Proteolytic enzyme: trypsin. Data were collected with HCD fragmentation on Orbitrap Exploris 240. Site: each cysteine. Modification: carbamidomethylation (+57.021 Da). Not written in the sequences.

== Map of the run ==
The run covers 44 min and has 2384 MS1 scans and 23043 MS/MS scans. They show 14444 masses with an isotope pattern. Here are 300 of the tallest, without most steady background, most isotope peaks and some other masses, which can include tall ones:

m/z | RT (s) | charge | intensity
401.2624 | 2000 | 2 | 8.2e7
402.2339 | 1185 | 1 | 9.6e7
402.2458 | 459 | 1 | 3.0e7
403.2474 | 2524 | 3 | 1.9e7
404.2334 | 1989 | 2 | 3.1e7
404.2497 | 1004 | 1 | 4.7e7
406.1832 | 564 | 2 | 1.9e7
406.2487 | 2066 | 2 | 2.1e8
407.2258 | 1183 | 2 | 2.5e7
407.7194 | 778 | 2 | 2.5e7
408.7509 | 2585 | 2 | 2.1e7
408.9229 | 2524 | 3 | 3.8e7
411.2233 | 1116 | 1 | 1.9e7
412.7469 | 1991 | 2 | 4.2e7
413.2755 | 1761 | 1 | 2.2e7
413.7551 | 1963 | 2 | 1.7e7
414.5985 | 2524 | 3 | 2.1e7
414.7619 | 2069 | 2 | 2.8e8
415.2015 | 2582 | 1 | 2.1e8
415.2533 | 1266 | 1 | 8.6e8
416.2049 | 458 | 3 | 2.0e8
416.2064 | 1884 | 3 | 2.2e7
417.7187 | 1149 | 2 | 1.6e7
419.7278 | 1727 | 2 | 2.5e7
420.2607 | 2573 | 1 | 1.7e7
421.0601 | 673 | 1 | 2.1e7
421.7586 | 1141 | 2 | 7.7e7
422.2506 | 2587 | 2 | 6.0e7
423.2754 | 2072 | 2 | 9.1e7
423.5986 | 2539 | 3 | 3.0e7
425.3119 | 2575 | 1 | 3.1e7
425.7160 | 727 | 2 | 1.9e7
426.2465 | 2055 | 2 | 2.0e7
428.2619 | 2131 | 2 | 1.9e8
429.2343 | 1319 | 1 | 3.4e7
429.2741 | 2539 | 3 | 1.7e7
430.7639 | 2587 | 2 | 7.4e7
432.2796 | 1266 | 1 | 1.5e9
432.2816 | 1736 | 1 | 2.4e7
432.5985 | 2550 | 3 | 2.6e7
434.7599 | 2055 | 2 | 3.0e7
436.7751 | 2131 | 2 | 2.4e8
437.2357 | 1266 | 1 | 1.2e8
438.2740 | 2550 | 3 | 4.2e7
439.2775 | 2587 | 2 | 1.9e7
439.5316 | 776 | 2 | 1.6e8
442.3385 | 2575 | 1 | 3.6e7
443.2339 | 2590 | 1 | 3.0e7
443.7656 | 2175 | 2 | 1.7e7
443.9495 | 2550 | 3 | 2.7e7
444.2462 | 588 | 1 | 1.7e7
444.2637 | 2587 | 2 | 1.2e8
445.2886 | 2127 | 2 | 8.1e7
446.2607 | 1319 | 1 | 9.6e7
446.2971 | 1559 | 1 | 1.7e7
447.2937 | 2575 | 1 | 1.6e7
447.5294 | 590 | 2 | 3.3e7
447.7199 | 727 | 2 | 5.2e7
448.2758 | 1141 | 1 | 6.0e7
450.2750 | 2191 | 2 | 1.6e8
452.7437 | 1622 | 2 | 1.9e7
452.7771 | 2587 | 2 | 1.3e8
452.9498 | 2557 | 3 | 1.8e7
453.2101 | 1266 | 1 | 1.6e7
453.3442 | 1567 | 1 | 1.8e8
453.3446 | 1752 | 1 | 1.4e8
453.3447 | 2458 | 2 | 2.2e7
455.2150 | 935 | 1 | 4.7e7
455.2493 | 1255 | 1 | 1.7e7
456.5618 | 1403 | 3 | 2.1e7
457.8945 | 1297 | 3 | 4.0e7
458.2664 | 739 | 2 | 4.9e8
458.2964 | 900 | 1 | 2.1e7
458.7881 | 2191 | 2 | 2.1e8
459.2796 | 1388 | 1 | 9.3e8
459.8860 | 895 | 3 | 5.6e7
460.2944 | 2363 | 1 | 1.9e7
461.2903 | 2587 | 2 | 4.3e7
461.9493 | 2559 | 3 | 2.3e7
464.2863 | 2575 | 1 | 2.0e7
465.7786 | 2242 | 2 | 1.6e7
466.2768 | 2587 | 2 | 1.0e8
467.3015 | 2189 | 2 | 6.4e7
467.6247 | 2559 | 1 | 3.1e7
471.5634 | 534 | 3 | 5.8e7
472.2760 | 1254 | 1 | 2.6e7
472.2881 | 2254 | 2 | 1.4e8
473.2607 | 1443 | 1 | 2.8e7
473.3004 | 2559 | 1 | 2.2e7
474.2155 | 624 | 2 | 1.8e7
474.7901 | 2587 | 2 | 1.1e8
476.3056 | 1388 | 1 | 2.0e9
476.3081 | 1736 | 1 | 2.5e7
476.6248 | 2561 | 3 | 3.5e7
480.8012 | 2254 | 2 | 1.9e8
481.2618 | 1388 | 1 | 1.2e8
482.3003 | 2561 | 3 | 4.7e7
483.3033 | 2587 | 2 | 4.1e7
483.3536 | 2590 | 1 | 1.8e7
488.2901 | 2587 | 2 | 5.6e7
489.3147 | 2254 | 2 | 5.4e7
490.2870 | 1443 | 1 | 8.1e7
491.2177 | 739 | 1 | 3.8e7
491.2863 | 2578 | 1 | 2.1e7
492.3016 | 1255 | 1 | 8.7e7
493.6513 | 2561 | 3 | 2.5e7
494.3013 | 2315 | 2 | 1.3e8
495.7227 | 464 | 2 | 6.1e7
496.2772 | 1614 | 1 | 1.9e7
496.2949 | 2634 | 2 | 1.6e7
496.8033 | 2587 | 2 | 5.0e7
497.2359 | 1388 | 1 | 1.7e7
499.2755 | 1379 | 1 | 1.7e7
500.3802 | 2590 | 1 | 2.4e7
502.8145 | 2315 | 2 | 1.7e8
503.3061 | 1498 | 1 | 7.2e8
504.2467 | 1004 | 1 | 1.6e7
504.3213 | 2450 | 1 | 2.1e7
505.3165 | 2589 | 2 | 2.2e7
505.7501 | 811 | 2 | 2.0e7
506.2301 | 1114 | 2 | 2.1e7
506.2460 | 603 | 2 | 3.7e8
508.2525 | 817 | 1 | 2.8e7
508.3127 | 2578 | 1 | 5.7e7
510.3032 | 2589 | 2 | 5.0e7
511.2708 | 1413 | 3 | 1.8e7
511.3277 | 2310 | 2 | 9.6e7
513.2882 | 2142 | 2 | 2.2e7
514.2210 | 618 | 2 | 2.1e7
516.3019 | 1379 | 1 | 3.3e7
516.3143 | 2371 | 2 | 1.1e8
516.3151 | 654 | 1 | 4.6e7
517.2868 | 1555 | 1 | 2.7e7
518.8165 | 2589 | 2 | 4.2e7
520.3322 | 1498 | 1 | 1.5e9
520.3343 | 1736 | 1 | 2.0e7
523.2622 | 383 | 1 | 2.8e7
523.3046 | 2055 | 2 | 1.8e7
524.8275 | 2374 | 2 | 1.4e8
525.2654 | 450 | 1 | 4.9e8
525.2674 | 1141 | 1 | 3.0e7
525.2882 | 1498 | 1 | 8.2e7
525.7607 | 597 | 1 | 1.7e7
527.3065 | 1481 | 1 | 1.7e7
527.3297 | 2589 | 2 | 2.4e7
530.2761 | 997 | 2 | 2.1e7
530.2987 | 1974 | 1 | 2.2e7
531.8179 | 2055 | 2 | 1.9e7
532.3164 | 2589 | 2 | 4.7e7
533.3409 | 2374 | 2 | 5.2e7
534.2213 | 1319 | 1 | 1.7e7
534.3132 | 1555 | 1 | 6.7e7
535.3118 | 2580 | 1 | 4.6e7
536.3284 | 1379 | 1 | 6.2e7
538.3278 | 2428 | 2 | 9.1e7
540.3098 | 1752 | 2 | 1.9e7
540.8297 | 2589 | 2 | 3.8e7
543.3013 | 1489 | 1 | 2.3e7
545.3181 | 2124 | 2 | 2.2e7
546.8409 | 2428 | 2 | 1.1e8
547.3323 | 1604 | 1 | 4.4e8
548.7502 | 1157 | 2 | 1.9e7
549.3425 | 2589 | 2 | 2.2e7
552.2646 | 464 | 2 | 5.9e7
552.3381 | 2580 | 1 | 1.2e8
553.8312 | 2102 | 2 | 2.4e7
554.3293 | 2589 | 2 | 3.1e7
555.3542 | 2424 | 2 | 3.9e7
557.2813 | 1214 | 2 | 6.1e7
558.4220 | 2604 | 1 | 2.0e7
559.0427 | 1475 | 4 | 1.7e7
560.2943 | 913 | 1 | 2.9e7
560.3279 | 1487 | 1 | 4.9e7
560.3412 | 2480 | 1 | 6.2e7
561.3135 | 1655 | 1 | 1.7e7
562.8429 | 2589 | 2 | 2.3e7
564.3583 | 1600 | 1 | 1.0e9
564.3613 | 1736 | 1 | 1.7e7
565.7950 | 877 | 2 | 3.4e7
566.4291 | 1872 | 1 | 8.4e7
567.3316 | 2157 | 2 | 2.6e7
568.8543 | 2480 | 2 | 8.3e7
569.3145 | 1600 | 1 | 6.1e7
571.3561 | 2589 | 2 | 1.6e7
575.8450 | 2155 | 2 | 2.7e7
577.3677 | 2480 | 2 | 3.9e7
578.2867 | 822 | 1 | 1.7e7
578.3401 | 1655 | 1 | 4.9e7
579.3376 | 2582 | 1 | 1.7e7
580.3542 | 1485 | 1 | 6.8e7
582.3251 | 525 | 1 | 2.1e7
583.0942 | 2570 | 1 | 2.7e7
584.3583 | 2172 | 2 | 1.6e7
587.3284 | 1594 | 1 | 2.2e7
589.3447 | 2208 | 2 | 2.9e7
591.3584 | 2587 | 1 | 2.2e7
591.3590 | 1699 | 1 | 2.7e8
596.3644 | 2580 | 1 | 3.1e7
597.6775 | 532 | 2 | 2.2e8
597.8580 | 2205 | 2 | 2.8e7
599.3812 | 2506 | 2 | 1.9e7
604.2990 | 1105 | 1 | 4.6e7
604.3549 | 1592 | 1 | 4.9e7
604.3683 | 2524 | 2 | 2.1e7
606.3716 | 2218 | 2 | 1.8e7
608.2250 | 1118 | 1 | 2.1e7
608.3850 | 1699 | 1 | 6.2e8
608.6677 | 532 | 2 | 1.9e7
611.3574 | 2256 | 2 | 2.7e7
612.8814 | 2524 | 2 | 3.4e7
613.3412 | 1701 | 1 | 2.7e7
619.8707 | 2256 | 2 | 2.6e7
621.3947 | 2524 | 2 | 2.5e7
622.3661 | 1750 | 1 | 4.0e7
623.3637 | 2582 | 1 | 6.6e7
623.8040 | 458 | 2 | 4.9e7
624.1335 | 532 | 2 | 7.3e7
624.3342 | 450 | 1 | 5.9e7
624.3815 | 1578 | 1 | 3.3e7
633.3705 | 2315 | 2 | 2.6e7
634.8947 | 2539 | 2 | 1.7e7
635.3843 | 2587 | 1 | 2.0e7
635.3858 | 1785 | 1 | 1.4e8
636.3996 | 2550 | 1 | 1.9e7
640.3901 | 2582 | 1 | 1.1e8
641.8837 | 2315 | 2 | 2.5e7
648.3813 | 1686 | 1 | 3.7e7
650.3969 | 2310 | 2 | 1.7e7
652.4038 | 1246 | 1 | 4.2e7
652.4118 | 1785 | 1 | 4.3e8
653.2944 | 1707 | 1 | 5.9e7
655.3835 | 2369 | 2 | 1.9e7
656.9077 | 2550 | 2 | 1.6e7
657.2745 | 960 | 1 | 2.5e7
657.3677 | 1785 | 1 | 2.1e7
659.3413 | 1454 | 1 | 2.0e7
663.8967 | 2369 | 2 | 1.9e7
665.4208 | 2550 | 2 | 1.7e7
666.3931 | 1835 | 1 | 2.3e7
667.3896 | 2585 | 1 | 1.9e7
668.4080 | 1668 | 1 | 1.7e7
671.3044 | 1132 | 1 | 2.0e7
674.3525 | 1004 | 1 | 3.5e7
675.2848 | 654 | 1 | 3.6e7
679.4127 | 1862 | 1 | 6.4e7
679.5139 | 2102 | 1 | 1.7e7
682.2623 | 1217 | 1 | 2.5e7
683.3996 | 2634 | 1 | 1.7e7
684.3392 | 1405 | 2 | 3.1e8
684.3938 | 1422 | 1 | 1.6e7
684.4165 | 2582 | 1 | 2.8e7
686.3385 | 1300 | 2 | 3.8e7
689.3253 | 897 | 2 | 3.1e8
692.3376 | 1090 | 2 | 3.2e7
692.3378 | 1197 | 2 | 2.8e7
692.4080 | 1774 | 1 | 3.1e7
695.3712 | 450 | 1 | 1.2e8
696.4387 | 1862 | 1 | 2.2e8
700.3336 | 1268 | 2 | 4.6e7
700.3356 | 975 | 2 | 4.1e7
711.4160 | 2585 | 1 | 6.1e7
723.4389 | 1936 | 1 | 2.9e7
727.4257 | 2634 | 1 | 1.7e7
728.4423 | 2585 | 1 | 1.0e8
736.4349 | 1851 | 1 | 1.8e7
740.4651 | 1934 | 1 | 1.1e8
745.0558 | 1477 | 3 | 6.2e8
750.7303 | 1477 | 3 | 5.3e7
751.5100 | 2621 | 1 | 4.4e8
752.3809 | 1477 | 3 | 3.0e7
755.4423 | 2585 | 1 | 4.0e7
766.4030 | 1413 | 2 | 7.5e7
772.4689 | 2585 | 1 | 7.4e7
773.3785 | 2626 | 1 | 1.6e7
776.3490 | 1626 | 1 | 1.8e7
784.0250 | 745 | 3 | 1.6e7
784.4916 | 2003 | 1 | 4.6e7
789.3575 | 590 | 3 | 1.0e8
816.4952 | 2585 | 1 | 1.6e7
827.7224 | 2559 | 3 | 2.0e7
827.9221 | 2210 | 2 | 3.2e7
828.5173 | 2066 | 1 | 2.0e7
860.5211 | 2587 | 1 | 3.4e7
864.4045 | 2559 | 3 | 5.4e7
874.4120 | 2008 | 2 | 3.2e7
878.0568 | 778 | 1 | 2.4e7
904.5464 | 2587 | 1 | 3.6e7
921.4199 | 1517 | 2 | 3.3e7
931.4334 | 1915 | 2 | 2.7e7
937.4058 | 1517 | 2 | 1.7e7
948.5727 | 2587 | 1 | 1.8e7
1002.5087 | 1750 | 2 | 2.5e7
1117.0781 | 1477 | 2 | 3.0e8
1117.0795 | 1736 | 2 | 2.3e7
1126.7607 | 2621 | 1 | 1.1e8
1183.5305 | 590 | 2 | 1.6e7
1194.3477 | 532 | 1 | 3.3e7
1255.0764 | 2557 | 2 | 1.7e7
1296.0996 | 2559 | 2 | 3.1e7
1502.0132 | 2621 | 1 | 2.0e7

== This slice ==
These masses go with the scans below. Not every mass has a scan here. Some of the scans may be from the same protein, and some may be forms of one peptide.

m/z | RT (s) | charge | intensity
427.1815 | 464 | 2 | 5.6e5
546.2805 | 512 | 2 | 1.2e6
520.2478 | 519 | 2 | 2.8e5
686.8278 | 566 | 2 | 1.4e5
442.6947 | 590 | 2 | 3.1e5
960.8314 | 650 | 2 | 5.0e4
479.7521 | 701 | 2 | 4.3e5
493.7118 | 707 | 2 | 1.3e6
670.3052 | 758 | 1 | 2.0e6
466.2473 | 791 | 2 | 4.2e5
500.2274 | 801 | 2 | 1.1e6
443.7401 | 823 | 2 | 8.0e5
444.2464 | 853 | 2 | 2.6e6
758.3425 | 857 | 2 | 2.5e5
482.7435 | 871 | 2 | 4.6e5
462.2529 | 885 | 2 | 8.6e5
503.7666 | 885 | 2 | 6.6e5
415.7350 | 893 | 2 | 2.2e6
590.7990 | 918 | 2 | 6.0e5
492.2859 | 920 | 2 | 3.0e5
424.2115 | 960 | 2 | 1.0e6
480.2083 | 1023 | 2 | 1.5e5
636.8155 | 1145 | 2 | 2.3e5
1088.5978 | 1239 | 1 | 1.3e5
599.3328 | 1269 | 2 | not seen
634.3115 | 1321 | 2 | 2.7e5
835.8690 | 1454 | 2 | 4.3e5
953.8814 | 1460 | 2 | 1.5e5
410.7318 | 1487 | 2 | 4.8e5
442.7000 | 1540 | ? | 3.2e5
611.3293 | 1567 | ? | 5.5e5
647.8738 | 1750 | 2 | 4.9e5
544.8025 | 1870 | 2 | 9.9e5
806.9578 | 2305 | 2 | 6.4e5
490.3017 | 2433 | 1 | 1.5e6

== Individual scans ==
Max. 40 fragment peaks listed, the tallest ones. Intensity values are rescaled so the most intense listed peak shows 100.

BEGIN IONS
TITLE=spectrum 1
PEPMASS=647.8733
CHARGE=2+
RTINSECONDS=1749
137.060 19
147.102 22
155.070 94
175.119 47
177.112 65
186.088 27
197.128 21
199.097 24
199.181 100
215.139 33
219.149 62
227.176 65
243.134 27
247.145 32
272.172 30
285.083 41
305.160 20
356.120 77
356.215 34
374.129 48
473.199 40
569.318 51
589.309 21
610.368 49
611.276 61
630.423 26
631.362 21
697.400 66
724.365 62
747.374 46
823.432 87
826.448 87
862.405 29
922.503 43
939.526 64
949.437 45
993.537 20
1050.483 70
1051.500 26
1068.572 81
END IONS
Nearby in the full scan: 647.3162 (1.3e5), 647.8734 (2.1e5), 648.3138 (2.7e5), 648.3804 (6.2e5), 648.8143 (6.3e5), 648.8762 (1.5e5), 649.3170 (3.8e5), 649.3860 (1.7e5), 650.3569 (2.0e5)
Call: ILEIESPQIPR
Match confidence: 0.99
Fragment matches:
175.119	y1
199.181	a2
227.176	b2
272.172	y2
356.215	b3
610.368	y5
697.400	y6
826.448	y7
922.503	y8-NH3
939.526	y8
1068.572	y9

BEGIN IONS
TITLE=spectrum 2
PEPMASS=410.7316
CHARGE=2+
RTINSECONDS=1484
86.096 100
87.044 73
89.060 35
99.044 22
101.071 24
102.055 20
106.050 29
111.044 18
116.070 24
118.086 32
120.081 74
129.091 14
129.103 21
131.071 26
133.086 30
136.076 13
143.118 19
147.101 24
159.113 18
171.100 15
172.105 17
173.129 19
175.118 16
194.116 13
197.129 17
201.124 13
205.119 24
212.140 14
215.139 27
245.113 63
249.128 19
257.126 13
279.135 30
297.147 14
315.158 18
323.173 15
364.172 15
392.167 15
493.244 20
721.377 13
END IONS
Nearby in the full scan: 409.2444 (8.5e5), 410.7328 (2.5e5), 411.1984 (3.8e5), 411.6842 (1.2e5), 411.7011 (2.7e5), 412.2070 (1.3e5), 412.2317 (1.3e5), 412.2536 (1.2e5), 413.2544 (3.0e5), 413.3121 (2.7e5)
Call: VLQQFVS
Match confidence: 0.95
Fragment matches:
86.096	imm L/I
101.071	imm Q
106.050	y1
120.081	imm F
205.119	y2
721.377	y6

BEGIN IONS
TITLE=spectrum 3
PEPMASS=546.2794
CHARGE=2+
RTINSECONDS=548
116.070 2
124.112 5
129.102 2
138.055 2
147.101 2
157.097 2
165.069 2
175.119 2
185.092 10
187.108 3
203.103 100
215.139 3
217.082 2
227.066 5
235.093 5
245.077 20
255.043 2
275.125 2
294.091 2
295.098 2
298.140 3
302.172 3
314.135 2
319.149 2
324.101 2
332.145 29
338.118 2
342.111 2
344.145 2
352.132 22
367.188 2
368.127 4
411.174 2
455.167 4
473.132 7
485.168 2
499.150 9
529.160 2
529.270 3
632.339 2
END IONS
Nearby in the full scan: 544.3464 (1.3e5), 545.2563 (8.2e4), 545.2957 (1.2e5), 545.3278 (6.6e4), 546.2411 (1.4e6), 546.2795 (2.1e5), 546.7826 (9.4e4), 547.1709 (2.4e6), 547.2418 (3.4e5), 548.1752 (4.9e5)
Call: M[+15.9949]QALAQASQK
Match confidence: 0.60
Fragment matches:
129.102	y1-H2O
319.149	a3
632.339	y6

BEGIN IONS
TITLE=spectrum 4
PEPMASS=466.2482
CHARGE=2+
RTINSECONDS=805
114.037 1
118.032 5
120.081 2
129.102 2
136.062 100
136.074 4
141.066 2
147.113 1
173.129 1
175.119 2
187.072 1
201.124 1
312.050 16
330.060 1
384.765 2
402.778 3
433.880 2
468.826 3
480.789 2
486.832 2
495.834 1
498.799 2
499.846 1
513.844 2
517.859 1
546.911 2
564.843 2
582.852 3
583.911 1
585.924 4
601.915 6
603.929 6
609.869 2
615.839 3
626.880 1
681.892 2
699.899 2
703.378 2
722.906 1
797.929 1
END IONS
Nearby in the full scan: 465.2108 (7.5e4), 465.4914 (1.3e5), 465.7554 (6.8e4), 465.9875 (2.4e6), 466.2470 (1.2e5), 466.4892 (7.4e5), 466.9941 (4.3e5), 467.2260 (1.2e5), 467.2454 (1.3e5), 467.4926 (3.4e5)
Call: LDSLEAQR
Match confidence: 0.90
Fragment matches:
175.119	y1
201.124	a2
703.378	y6

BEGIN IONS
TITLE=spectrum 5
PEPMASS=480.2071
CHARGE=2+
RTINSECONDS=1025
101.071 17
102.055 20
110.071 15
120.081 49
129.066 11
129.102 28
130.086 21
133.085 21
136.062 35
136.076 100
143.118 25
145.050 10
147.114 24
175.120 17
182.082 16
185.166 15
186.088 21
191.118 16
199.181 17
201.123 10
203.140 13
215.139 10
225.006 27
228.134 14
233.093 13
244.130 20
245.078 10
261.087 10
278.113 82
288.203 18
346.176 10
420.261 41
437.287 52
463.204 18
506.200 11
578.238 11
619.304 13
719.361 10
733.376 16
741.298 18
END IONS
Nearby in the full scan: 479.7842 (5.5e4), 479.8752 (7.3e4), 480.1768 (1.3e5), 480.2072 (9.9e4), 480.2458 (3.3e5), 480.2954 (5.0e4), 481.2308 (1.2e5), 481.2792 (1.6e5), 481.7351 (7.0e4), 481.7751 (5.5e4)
Call: AFYDAGCR
Match confidence: 0.99
Fragment matches:
120.081	imm F
136.076	imm Y
175.120	y1
191.118	a2
463.204	y4
578.238	y5
741.298	y6

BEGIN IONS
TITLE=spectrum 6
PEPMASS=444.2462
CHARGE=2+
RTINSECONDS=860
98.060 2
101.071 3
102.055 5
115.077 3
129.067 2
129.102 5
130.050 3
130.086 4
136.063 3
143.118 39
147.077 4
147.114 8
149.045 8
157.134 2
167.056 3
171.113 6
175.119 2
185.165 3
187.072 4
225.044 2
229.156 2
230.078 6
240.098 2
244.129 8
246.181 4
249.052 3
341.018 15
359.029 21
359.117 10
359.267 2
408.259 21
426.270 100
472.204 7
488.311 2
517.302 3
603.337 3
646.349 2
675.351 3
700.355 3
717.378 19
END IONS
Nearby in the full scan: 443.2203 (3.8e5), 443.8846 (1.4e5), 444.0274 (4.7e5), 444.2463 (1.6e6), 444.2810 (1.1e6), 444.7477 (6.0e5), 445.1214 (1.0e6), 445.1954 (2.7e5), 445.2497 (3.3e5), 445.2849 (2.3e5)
Call: AVNDELVK
Match confidence: 0.99
Fragment matches:
102.055	imm E
129.102	y1-H2O
130.086	y1-NH3
143.118	a2
147.114	y1
171.113	b2
229.156	y2-NH3
246.181	y2
359.267	y3
472.204	int. NDEL
488.311	y4
603.337	y5
700.355	y6-NH3
717.378	y6

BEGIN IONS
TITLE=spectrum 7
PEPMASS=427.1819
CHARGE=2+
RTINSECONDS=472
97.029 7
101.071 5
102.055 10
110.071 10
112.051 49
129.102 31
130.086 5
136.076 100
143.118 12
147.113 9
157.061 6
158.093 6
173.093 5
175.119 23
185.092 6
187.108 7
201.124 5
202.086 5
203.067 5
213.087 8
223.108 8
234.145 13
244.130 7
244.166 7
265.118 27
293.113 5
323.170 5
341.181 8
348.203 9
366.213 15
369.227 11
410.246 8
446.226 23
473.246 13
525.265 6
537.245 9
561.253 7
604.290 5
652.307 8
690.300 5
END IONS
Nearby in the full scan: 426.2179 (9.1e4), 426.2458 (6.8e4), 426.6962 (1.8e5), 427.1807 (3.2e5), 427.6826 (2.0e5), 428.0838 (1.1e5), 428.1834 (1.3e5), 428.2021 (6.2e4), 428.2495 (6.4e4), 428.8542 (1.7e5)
Call: YEDPDKS
Match confidence: 0.99
Fragment matches:
102.055	imm E
136.076	imm Y
234.145	y2
265.118	a2
293.113	b2
341.181	int. PDK
446.226	y4
561.253	y5
690.300	y6

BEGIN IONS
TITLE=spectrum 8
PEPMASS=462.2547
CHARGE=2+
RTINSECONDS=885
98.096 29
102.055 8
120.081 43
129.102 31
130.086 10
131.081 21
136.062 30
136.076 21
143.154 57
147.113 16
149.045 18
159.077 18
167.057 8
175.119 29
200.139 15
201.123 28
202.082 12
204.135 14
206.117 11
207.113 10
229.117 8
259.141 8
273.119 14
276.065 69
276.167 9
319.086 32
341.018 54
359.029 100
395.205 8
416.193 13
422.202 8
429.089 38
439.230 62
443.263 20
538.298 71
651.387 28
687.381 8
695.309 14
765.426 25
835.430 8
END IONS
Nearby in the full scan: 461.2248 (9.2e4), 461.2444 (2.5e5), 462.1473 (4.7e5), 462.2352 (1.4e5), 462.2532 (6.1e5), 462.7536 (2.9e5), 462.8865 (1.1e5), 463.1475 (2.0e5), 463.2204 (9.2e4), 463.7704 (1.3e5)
Call: ASNLVYTR
Match confidence: 0.90
Fragment matches:
131.081	a2
136.076	imm Y
159.077	b2
175.119	y1
259.141	y2-NH3
273.119	b3
276.167	y2
422.202	y3-NH3
439.230	y3
538.298	y4
651.387	y5
765.426	y6
835.430	y7-NH3

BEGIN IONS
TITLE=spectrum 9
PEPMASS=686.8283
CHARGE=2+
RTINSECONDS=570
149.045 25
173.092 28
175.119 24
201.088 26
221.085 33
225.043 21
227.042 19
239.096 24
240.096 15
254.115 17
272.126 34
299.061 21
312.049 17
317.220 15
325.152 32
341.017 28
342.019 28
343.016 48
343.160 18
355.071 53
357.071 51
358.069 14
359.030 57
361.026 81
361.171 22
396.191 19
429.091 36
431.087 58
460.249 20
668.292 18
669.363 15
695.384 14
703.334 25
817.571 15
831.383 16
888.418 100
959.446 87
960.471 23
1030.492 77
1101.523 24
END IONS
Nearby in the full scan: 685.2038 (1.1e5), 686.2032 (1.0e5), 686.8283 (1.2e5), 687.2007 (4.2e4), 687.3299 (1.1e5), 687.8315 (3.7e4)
Call: EAAAAAGQQDEGVR
Match confidence: 0.99
Fragment matches:
173.092	a2
175.119	y1
201.088	b2
254.115	b3-H2O
272.126	b3
325.152	b4-H2O
343.160	b4
396.191	b5-H2O
460.249	y4
703.334	y6
831.383	y7
888.418	y8
959.446	y9
1030.492	y10
1101.523	y11

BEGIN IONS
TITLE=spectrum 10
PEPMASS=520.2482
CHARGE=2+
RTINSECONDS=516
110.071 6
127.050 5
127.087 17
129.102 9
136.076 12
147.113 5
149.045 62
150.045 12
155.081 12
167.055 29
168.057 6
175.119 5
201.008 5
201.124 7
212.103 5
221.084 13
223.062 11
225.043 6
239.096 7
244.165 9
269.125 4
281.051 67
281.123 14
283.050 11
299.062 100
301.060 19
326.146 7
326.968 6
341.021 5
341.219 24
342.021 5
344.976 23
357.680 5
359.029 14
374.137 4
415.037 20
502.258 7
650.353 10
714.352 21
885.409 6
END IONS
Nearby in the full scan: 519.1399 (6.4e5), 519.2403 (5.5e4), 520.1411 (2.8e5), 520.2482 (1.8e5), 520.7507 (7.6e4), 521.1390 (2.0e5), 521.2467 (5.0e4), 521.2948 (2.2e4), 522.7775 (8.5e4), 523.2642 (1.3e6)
Call: GPGNPM[+15.9949]EPPK
Match confidence: 0.99
Fragment matches:
127.087	a2
129.102	y1-H2O
147.113	y1
155.081	b2
212.103	b3
244.165	y2
326.146	b4
341.219	y3
357.680	y6²⁺
650.353	y6-CH4SO
714.352	y6
885.409	y8

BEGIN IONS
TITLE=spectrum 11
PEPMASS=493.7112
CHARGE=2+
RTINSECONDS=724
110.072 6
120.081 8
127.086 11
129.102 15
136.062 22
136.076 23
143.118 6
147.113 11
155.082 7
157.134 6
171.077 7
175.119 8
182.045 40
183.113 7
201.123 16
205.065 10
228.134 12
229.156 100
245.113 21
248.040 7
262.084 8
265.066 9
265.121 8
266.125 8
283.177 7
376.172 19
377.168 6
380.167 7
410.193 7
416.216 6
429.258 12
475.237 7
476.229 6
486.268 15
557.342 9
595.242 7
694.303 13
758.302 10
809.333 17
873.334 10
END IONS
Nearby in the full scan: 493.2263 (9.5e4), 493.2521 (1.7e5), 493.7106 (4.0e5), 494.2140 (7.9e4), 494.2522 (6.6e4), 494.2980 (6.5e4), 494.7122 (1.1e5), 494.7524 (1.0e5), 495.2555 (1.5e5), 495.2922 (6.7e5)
Call: IDYDDM[+15.9949]AK
Match confidence: 0.90
Fragment matches:
129.102	y1-H2O
136.076	imm Y
147.113	y1
201.123	a2
416.216	y4-CH4SO
595.242	y5
694.303	y6-CH4SO
758.302	y6
809.333	y7-CH4SO
873.334	y7

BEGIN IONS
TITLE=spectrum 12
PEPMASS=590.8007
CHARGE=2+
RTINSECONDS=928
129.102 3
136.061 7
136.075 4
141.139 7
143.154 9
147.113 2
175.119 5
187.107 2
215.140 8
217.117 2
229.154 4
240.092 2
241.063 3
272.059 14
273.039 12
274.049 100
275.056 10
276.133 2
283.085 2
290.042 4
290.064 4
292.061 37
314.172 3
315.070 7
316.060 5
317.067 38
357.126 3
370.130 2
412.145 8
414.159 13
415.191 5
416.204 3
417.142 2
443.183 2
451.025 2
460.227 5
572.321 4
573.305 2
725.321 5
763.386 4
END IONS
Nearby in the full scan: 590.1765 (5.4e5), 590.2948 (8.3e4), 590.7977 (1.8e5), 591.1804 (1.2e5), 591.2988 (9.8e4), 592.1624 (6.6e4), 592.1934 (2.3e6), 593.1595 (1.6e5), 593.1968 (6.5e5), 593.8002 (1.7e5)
Call: AAFQTSEVAEK
Match confidence: 0.60
Runners-up: M[+15.9949]IGVRSSSGNR isolated at M+1 0.05
Fragment matches, taking the likeliest candidate:
129.102	y1-H2O
147.113	y1
763.386	y7

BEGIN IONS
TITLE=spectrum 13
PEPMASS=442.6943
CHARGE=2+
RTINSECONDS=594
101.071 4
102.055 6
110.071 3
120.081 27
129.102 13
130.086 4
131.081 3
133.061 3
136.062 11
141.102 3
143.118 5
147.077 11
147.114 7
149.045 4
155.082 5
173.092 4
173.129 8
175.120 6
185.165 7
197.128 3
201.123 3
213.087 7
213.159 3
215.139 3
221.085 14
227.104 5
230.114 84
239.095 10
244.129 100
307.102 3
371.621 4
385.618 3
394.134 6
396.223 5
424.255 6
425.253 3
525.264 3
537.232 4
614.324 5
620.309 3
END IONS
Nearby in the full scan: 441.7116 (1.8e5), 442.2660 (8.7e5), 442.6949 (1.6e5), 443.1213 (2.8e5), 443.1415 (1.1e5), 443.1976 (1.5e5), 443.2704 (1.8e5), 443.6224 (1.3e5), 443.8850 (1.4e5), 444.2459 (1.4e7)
Call: EAFDQM[+15.9949]K
Match confidence: 0.90
Fragment matches:
101.071	imm Q
102.055	a1
120.081	imm F
129.102	y1-H2O
130.086	y1-NH3
147.114	y1
173.092	a2
537.232	y4

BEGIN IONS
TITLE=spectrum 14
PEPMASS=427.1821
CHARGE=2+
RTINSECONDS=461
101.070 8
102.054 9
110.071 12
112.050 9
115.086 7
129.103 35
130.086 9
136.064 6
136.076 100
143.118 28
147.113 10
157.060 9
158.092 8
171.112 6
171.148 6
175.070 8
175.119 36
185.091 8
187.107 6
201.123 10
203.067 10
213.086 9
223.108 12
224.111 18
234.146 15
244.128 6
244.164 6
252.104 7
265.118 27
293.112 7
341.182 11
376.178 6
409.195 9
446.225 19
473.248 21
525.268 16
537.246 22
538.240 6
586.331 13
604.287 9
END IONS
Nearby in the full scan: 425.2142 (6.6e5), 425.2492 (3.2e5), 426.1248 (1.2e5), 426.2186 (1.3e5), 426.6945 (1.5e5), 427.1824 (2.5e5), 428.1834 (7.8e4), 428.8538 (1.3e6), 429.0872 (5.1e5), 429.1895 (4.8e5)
Same precursor as scan 7 and at about the same time. Shared peaks include scan 7's b2, y2 and y4.
Call: YEDPDKS
Match confidence: 0.95
Fragment matches:
102.054	imm E
136.076	imm Y
234.146	y2
265.118	a2
293.112	b2
341.182	int. PDK
446.225	y4

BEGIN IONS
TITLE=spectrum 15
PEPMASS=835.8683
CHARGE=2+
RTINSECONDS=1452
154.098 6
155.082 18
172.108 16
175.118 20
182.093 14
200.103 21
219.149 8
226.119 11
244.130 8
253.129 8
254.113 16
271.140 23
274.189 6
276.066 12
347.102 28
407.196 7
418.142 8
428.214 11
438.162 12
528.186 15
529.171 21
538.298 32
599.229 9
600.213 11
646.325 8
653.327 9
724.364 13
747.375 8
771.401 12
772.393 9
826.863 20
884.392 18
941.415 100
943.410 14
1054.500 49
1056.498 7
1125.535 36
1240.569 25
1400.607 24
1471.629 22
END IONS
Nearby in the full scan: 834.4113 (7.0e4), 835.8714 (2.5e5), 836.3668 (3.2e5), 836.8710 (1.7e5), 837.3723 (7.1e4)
Call: QAACDALGCADTYVR
Match confidence: 0.99
Fragment matches:
172.108	a2
175.118	y1
182.093	b2-H2O
200.103	b2
253.129	b3-H2O
254.113	b3-NH3
271.140	b3
274.189	y2
276.066	int. CD
347.102	int. ACD
418.142	int. AACD
528.186	b5-H2O
529.171	b5-NH3
538.298	y4
599.229	b6-H2O
600.213	b6-NH3
653.327	y5
724.364	y6
826.863	parent-H2O²⁺
884.392	y7
941.415	y8
1054.500	y9
1125.535	y10
1240.569	y11
1471.629	y13

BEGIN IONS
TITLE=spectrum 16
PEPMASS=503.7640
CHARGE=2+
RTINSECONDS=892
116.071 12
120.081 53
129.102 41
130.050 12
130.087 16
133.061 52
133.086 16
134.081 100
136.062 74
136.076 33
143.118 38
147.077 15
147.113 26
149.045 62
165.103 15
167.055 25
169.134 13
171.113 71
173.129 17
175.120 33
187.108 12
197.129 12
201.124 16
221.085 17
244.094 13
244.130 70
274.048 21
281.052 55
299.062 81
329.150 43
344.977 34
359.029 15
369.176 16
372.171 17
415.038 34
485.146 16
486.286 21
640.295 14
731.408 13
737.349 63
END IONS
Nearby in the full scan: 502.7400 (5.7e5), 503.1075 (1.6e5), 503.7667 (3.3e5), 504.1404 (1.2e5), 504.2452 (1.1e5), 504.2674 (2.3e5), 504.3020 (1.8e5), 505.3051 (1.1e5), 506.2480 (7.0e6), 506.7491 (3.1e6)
Call: VAVPSEYNK
Match confidence: 0.99
Fragment matches:
129.102	y1-H2O
130.087	y1-NH3
136.076	imm Y
143.118	a2
147.113	y1
171.113	b2
244.130	y2-NH3
369.176	y6²⁺
640.295	y5
737.349	y6

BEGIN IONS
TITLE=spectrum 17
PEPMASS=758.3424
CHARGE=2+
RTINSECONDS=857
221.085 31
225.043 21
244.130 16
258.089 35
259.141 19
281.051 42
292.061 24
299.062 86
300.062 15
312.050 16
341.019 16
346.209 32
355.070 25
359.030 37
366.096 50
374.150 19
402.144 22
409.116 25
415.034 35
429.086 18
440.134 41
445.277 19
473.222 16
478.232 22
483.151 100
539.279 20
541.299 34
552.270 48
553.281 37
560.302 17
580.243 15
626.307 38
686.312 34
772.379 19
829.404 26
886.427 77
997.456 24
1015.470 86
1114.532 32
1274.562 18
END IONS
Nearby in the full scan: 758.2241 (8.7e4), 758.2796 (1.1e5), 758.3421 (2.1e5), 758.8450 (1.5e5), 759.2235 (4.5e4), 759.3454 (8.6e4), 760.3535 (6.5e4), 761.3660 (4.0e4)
Call: SGPCVEGGPDDVAQK
Match confidence: 0.99
Fragment matches:
346.209	y3
374.150	a4
402.144	b4
445.277	y4
560.302	y5
686.312	y13²⁺
772.379	y7
829.404	y8
886.427	y9
997.456	y10-H2O
1015.470	y10
1114.532	y11
1274.562	y12

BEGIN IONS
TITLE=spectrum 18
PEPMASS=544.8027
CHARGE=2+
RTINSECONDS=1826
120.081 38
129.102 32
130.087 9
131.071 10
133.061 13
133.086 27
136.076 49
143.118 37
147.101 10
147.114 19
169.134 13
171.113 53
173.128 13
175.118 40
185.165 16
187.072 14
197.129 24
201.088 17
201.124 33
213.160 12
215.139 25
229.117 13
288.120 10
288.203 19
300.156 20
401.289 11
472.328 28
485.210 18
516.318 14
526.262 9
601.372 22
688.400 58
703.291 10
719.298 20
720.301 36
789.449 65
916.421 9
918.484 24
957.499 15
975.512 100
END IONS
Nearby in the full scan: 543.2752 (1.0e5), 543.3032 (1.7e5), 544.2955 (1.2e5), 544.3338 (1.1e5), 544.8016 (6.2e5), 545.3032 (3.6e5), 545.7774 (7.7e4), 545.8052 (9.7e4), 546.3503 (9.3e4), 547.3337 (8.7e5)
Call: LGETSEAILR
Match confidence: 0.99
Fragment matches:
143.118	a2
171.113	b2
175.118	y1
187.072	int. GE
201.088	int. EA
288.120	int. GET
288.203	y2
300.156	b3
401.289	y3
472.328	y4
601.372	y5
688.400	y6
789.449	y7
918.484	y8
957.499	y9-H2O
975.512	y9

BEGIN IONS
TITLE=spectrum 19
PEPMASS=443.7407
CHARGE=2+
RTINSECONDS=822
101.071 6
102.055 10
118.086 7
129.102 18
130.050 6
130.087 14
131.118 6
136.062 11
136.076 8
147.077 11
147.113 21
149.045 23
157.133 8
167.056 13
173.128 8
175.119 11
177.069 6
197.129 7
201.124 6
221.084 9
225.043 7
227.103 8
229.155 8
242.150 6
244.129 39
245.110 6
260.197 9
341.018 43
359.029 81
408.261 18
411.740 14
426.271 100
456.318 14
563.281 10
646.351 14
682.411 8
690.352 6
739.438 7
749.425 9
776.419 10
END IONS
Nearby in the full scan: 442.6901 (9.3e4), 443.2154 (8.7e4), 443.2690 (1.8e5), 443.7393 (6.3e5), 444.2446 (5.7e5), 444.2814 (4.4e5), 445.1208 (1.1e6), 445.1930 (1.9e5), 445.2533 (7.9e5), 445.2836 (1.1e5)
Call: M[+15.9949]GPEPVIK
Match confidence: 0.90
Fragment matches:
102.055	imm E
129.102	y1-H2O
130.087	y1-NH3
147.113	y1
177.069	a2
260.197	y2
411.740	parent-CH4SO²⁺
456.318	y4
563.281	b6-CH4SO
682.411	y6
739.438	y7

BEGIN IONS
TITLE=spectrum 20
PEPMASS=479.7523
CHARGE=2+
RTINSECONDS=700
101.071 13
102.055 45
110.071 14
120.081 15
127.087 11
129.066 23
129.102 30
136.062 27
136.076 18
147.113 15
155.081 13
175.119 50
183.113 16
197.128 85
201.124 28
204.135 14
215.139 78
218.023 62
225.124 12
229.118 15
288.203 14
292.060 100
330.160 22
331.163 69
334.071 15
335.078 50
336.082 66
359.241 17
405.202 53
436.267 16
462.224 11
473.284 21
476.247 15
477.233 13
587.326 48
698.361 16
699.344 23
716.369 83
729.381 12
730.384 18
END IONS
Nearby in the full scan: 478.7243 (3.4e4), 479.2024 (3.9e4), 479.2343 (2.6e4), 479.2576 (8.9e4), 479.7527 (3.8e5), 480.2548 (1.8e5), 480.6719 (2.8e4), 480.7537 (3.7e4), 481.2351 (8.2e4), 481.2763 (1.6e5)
Call: EIENNAIR
Match confidence: 0.99
Fragment matches:
102.055	a1
175.119	y1
215.139	a2
225.124	b2-H2O
288.203	y2
359.241	y3
473.284	y4
587.326	y5
698.361	y6-H2O
699.344	y6-NH3
716.369	y6

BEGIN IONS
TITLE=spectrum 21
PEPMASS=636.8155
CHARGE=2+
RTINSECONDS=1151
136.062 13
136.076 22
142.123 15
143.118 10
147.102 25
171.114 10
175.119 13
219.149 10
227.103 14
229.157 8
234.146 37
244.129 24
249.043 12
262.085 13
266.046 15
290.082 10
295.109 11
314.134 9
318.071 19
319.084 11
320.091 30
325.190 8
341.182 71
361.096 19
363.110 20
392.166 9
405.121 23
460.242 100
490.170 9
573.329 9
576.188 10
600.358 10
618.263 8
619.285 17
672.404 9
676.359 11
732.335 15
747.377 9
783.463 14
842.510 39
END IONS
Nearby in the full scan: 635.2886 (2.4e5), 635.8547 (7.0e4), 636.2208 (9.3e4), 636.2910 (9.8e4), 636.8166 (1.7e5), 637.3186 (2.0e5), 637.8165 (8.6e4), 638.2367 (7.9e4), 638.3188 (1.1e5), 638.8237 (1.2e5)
Call: M[+15.9949]NNNPLIPESK
Match confidence: 0.99
Fragment matches:
234.146	y2
262.085	b2
314.134	int. PES
325.190	int. NPL
460.242	y4
490.170	b4
573.329	y5
783.463	y7

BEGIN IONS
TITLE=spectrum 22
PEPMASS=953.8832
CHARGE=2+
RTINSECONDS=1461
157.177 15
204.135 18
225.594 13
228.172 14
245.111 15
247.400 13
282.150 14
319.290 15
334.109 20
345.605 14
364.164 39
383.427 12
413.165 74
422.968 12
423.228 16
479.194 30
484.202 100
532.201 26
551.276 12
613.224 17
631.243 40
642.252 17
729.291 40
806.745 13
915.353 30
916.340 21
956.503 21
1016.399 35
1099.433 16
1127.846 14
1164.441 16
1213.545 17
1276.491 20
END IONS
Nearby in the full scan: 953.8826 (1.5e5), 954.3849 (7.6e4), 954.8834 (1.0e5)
Call: [-17.0265]-QSVDAM[+15.9949]LM[+15.9949]TGESYDCGK
Match confidence: 0.99
Fragment matches:
204.135	y2
334.109	int. DAM[+15.9949]
364.164	y3
413.165	b4
479.194	y4
484.202	b5
613.224	b6-H2O
631.243	b6
642.252	y5
729.291	y6
915.353	y8
1016.399	y9
1099.433	y10-CH4SO

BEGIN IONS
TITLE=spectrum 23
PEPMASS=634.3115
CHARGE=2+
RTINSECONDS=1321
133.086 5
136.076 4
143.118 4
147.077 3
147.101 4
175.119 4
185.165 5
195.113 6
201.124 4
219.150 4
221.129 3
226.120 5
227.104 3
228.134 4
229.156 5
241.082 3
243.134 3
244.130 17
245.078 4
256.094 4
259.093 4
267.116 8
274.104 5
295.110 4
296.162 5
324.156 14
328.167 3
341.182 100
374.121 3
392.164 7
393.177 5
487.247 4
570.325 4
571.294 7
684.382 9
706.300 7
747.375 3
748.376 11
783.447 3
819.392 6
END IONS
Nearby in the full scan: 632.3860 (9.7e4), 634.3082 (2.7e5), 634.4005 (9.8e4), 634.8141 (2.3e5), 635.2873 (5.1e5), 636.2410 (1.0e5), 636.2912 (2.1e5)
Call: ISTFLSNGDDAK
Match confidence: 0.80
Fragment matches:
201.124	b2
706.300	y7
819.392	y8

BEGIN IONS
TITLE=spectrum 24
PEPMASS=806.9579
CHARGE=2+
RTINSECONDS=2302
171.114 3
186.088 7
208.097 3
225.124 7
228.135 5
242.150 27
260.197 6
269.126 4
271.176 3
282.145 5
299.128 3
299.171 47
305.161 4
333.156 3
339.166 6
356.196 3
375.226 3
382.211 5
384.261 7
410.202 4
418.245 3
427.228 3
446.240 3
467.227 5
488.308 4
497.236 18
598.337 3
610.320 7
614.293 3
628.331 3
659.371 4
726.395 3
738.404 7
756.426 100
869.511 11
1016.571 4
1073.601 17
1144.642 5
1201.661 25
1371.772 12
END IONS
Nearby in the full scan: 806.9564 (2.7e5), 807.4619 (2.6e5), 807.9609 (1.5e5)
Call: IQGIGAGFIPGNLDLK
Match confidence: 0.99
Fragment matches:
171.114	int. GI
186.088	int. QG
225.124	b2-NH3
228.135	int. NL
242.150	b2
260.197	y2
269.126	int. PGN
271.176	a3
282.145	b3-NH3
299.171	b3
333.156	int. GAGF
356.196	int. QGIG
375.226	y3
382.211	int. IPGN
488.308	y4
497.236	int. PGNLD
610.320	int. PGNLDL
659.371	y6
726.395	b8-H2O
756.426	y7
869.511	y8
1016.571	y9
1073.601	y10
1144.642	y11
1201.661	y12
1371.772	y14

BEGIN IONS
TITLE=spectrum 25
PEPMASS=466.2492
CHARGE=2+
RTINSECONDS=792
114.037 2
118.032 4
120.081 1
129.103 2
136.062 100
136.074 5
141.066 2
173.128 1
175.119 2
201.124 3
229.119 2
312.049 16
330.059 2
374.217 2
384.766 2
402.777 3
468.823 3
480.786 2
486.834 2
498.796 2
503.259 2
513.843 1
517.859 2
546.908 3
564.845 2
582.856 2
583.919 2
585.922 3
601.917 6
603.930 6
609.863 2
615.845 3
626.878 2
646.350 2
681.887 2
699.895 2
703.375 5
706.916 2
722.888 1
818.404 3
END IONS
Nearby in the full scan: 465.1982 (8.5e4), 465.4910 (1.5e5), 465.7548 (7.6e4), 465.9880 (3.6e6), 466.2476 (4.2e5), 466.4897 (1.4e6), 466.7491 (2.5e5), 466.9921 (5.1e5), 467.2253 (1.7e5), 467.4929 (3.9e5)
Call: LDSLEAQR
Match confidence: 0.90
Fragment matches:
175.119	y1
201.124	a2
229.119	b2
374.217	y3
503.259	y4
703.375	y6
818.404	y7

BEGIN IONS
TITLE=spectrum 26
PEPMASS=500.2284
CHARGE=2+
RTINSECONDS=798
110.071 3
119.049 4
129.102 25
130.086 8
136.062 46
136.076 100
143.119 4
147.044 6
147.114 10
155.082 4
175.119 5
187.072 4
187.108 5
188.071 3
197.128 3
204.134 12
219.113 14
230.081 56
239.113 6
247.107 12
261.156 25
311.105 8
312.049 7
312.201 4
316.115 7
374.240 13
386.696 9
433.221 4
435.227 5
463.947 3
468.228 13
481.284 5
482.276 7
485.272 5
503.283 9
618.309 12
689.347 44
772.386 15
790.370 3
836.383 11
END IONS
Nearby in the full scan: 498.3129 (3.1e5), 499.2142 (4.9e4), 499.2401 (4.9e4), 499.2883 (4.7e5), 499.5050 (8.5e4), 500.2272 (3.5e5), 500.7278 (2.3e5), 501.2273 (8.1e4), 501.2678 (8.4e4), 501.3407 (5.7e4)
Call: YM[+15.9949]ADELGGK
Match confidence: 0.99
Fragment matches:
129.102	y1-H2O
130.086	y1-NH3
136.076	imm Y
147.114	y1
187.072	int. AD
187.108	y2-NH3
204.134	y2
247.107	b2-CH4SO
261.156	y3
311.105	b2
316.115	int. ADE
374.240	y4
468.228	parent-CH4SO²⁺
485.272	y5-H2O
503.283	y5
618.309	y6
689.347	y7
772.386	y8-CH4SO
836.383	y8

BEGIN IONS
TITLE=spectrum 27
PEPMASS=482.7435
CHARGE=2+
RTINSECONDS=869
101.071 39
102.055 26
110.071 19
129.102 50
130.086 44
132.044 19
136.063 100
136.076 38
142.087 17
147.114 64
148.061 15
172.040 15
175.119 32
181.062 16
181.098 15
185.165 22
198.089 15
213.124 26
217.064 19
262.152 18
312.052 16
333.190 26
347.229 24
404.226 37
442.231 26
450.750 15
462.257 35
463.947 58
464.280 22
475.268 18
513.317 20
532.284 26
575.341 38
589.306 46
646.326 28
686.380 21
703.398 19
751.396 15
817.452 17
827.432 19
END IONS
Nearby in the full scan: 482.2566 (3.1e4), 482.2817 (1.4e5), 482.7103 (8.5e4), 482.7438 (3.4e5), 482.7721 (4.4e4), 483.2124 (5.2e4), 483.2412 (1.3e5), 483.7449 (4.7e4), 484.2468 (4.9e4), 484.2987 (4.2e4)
Call: M[+15.9949]NQLDSIK
Match confidence: 0.99
Fragment matches:
101.071	imm Q
129.102	y1-H2O
130.086	y1-NH3
147.114	y1
198.089	b2-CH4SO
347.229	y3
462.257	y4
575.341	y5
686.380	y6-NH3
703.398	y6
817.452	y7

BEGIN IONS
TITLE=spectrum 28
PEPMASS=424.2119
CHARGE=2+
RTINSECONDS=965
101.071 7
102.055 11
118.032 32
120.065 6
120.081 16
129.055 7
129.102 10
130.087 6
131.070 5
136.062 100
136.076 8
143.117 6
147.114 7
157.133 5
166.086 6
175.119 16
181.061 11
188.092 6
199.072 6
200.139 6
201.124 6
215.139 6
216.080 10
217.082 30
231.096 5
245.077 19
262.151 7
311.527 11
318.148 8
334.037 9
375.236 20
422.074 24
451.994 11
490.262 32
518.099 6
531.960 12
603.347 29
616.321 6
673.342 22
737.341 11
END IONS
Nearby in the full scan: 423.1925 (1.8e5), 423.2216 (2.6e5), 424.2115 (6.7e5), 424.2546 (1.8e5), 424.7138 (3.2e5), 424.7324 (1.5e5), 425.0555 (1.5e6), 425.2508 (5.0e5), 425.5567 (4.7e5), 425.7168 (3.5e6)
Call: DEIDISR
Match confidence: 0.98
Fragment matches:
102.055	imm E
175.119	y1
217.082	a2
245.077	b2
262.151	y2
375.236	y3
490.262	y4
603.347	y5

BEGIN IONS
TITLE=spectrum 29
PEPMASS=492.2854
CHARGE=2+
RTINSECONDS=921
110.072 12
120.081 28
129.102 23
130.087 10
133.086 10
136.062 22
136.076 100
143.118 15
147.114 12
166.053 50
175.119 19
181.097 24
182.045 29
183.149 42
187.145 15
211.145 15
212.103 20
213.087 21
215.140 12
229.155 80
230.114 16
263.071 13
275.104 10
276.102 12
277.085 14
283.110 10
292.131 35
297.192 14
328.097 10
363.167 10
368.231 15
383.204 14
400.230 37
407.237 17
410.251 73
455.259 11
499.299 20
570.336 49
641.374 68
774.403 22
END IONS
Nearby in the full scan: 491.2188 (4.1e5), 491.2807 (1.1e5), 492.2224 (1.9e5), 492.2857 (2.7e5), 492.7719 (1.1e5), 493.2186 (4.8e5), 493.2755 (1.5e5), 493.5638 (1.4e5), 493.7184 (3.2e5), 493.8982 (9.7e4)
Call: AGTLAAVPAGR
Match confidence: 0.99
Fragment matches:
175.119	y1
212.103	b3-H2O
230.114	b3
383.204	y4-NH3
400.230	y4
499.299	y5
570.336	y6
641.374	y7

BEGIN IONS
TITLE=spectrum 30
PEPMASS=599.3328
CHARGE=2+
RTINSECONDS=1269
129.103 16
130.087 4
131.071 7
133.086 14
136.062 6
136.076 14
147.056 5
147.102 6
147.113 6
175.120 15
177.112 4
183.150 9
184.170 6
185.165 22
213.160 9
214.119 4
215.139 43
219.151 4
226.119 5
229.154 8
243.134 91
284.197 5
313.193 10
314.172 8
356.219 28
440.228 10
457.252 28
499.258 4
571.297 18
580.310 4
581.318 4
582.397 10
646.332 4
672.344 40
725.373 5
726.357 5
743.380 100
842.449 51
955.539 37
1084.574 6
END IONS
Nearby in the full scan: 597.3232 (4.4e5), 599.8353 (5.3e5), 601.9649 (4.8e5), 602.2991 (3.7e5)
Call: LELVATNPANR
Match confidence: 0.99
Fragment matches:
175.120	y1
185.165	int. LV-CO
213.160	int. LV
215.139	a2
243.134	b2
284.197	int. LVA
356.219	b3
440.228	y4-NH3
457.252	y4
571.297	y5
672.344	y6
725.373	y7-H2O
726.357	y7-NH3
743.380	y7
842.449	y8
955.539	y9
1084.574	y10

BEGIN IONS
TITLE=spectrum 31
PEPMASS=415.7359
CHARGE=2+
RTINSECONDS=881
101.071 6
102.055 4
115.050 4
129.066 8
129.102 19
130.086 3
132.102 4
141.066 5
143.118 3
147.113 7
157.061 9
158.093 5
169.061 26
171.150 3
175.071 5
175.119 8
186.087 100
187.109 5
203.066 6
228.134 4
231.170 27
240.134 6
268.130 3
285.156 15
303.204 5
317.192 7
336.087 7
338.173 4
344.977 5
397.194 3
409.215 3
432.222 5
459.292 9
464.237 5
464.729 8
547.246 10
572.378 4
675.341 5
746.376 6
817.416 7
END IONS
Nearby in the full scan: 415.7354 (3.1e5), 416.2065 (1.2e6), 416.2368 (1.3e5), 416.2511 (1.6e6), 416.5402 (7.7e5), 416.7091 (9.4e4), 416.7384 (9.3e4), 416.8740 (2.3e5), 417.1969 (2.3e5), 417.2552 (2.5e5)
Call: EEIGVGVK
Match confidence: 0.90
Fragment matches:
102.055	a1
129.102	y1-H2O
130.086	y1-NH3
147.113	y1
303.204	y3
459.292	y5
572.378	y6
Probable second peptide in the scan: SDVQAAKDDAAR [z=3] - y1 175.119, b2 203.066, y3 317.192, y4 432.222, y5 547.246, y6 675.341, y7 746.376, y8 817.416

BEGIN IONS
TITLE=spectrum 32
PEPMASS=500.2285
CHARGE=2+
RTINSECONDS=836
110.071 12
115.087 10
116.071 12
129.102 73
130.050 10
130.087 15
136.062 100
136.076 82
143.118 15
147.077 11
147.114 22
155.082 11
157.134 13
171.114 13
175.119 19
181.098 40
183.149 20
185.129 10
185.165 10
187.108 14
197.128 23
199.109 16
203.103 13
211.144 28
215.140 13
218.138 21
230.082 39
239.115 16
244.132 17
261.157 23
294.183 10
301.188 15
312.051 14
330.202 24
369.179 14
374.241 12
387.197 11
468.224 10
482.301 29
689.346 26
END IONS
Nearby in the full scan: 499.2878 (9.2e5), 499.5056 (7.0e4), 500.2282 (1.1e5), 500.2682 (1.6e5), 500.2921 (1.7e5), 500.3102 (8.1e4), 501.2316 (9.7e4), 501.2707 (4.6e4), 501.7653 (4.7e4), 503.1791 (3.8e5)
Same precursor as scan 26. Shared peaks include scan 26's y1, y3, y4 and y7.
Call: YM[+15.9949]ADELGGK
Match confidence: 0.99
Fragment matches:
129.102	y1-H2O
130.087	y1-NH3
136.076	imm Y
147.114	y1
187.108	y2-NH3
244.132	y3-NH3
261.157	y3
374.241	y4
468.224	parent-CH4SO²⁺
689.346	y7

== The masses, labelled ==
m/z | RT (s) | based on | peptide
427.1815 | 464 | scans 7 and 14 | YEDPDKS
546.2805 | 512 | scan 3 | M[+15.9949]QALAQASQK (uncertain)
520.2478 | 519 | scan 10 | GPGNPM[+15.9949]EPPK
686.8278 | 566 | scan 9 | EAAAAAGQQDEGVR
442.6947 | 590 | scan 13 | EAFDQM[+15.9949]K
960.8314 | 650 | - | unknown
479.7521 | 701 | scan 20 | EIENNAIR
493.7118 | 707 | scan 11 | IDYDDM[+15.9949]AK
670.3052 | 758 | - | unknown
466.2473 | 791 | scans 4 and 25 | LDSLEAQR
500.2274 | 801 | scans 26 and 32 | YM[+15.9949]ADELGGK
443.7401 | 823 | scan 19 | M[+15.9949]GPEPVIK
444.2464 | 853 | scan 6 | AVNDELVK
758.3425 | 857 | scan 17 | SGPCVEGGPDDVAQK
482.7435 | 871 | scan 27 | M[+15.9949]NQLDSIK
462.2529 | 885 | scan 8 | ASNLVYTR
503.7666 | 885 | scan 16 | VAVPSEYNK
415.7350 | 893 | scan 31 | EEIGVGVK
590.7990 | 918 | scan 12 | AAFQTSEVAEK (uncertain)
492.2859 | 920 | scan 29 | AGTLAAVPAGR
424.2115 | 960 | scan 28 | DEIDISR
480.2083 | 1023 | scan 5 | AFYDAGCR
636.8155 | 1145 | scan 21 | M[+15.9949]NNNPLIPESK
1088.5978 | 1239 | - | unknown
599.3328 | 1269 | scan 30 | LELVATNPANR
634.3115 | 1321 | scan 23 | ISTFLSNGDDAK (uncertain)
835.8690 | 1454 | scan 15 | QAACDALGCADTYVR
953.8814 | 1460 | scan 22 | [-17.0265]-QSVDAM[+15.9949]LM[+15.9949]TGESYDCGK
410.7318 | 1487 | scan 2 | VLQQFVS
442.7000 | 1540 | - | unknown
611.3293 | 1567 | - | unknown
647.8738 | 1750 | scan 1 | ILEIESPQIPR
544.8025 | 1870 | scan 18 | LGETSEAILR
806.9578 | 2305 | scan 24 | IQGIGAGFIPGNLDLK
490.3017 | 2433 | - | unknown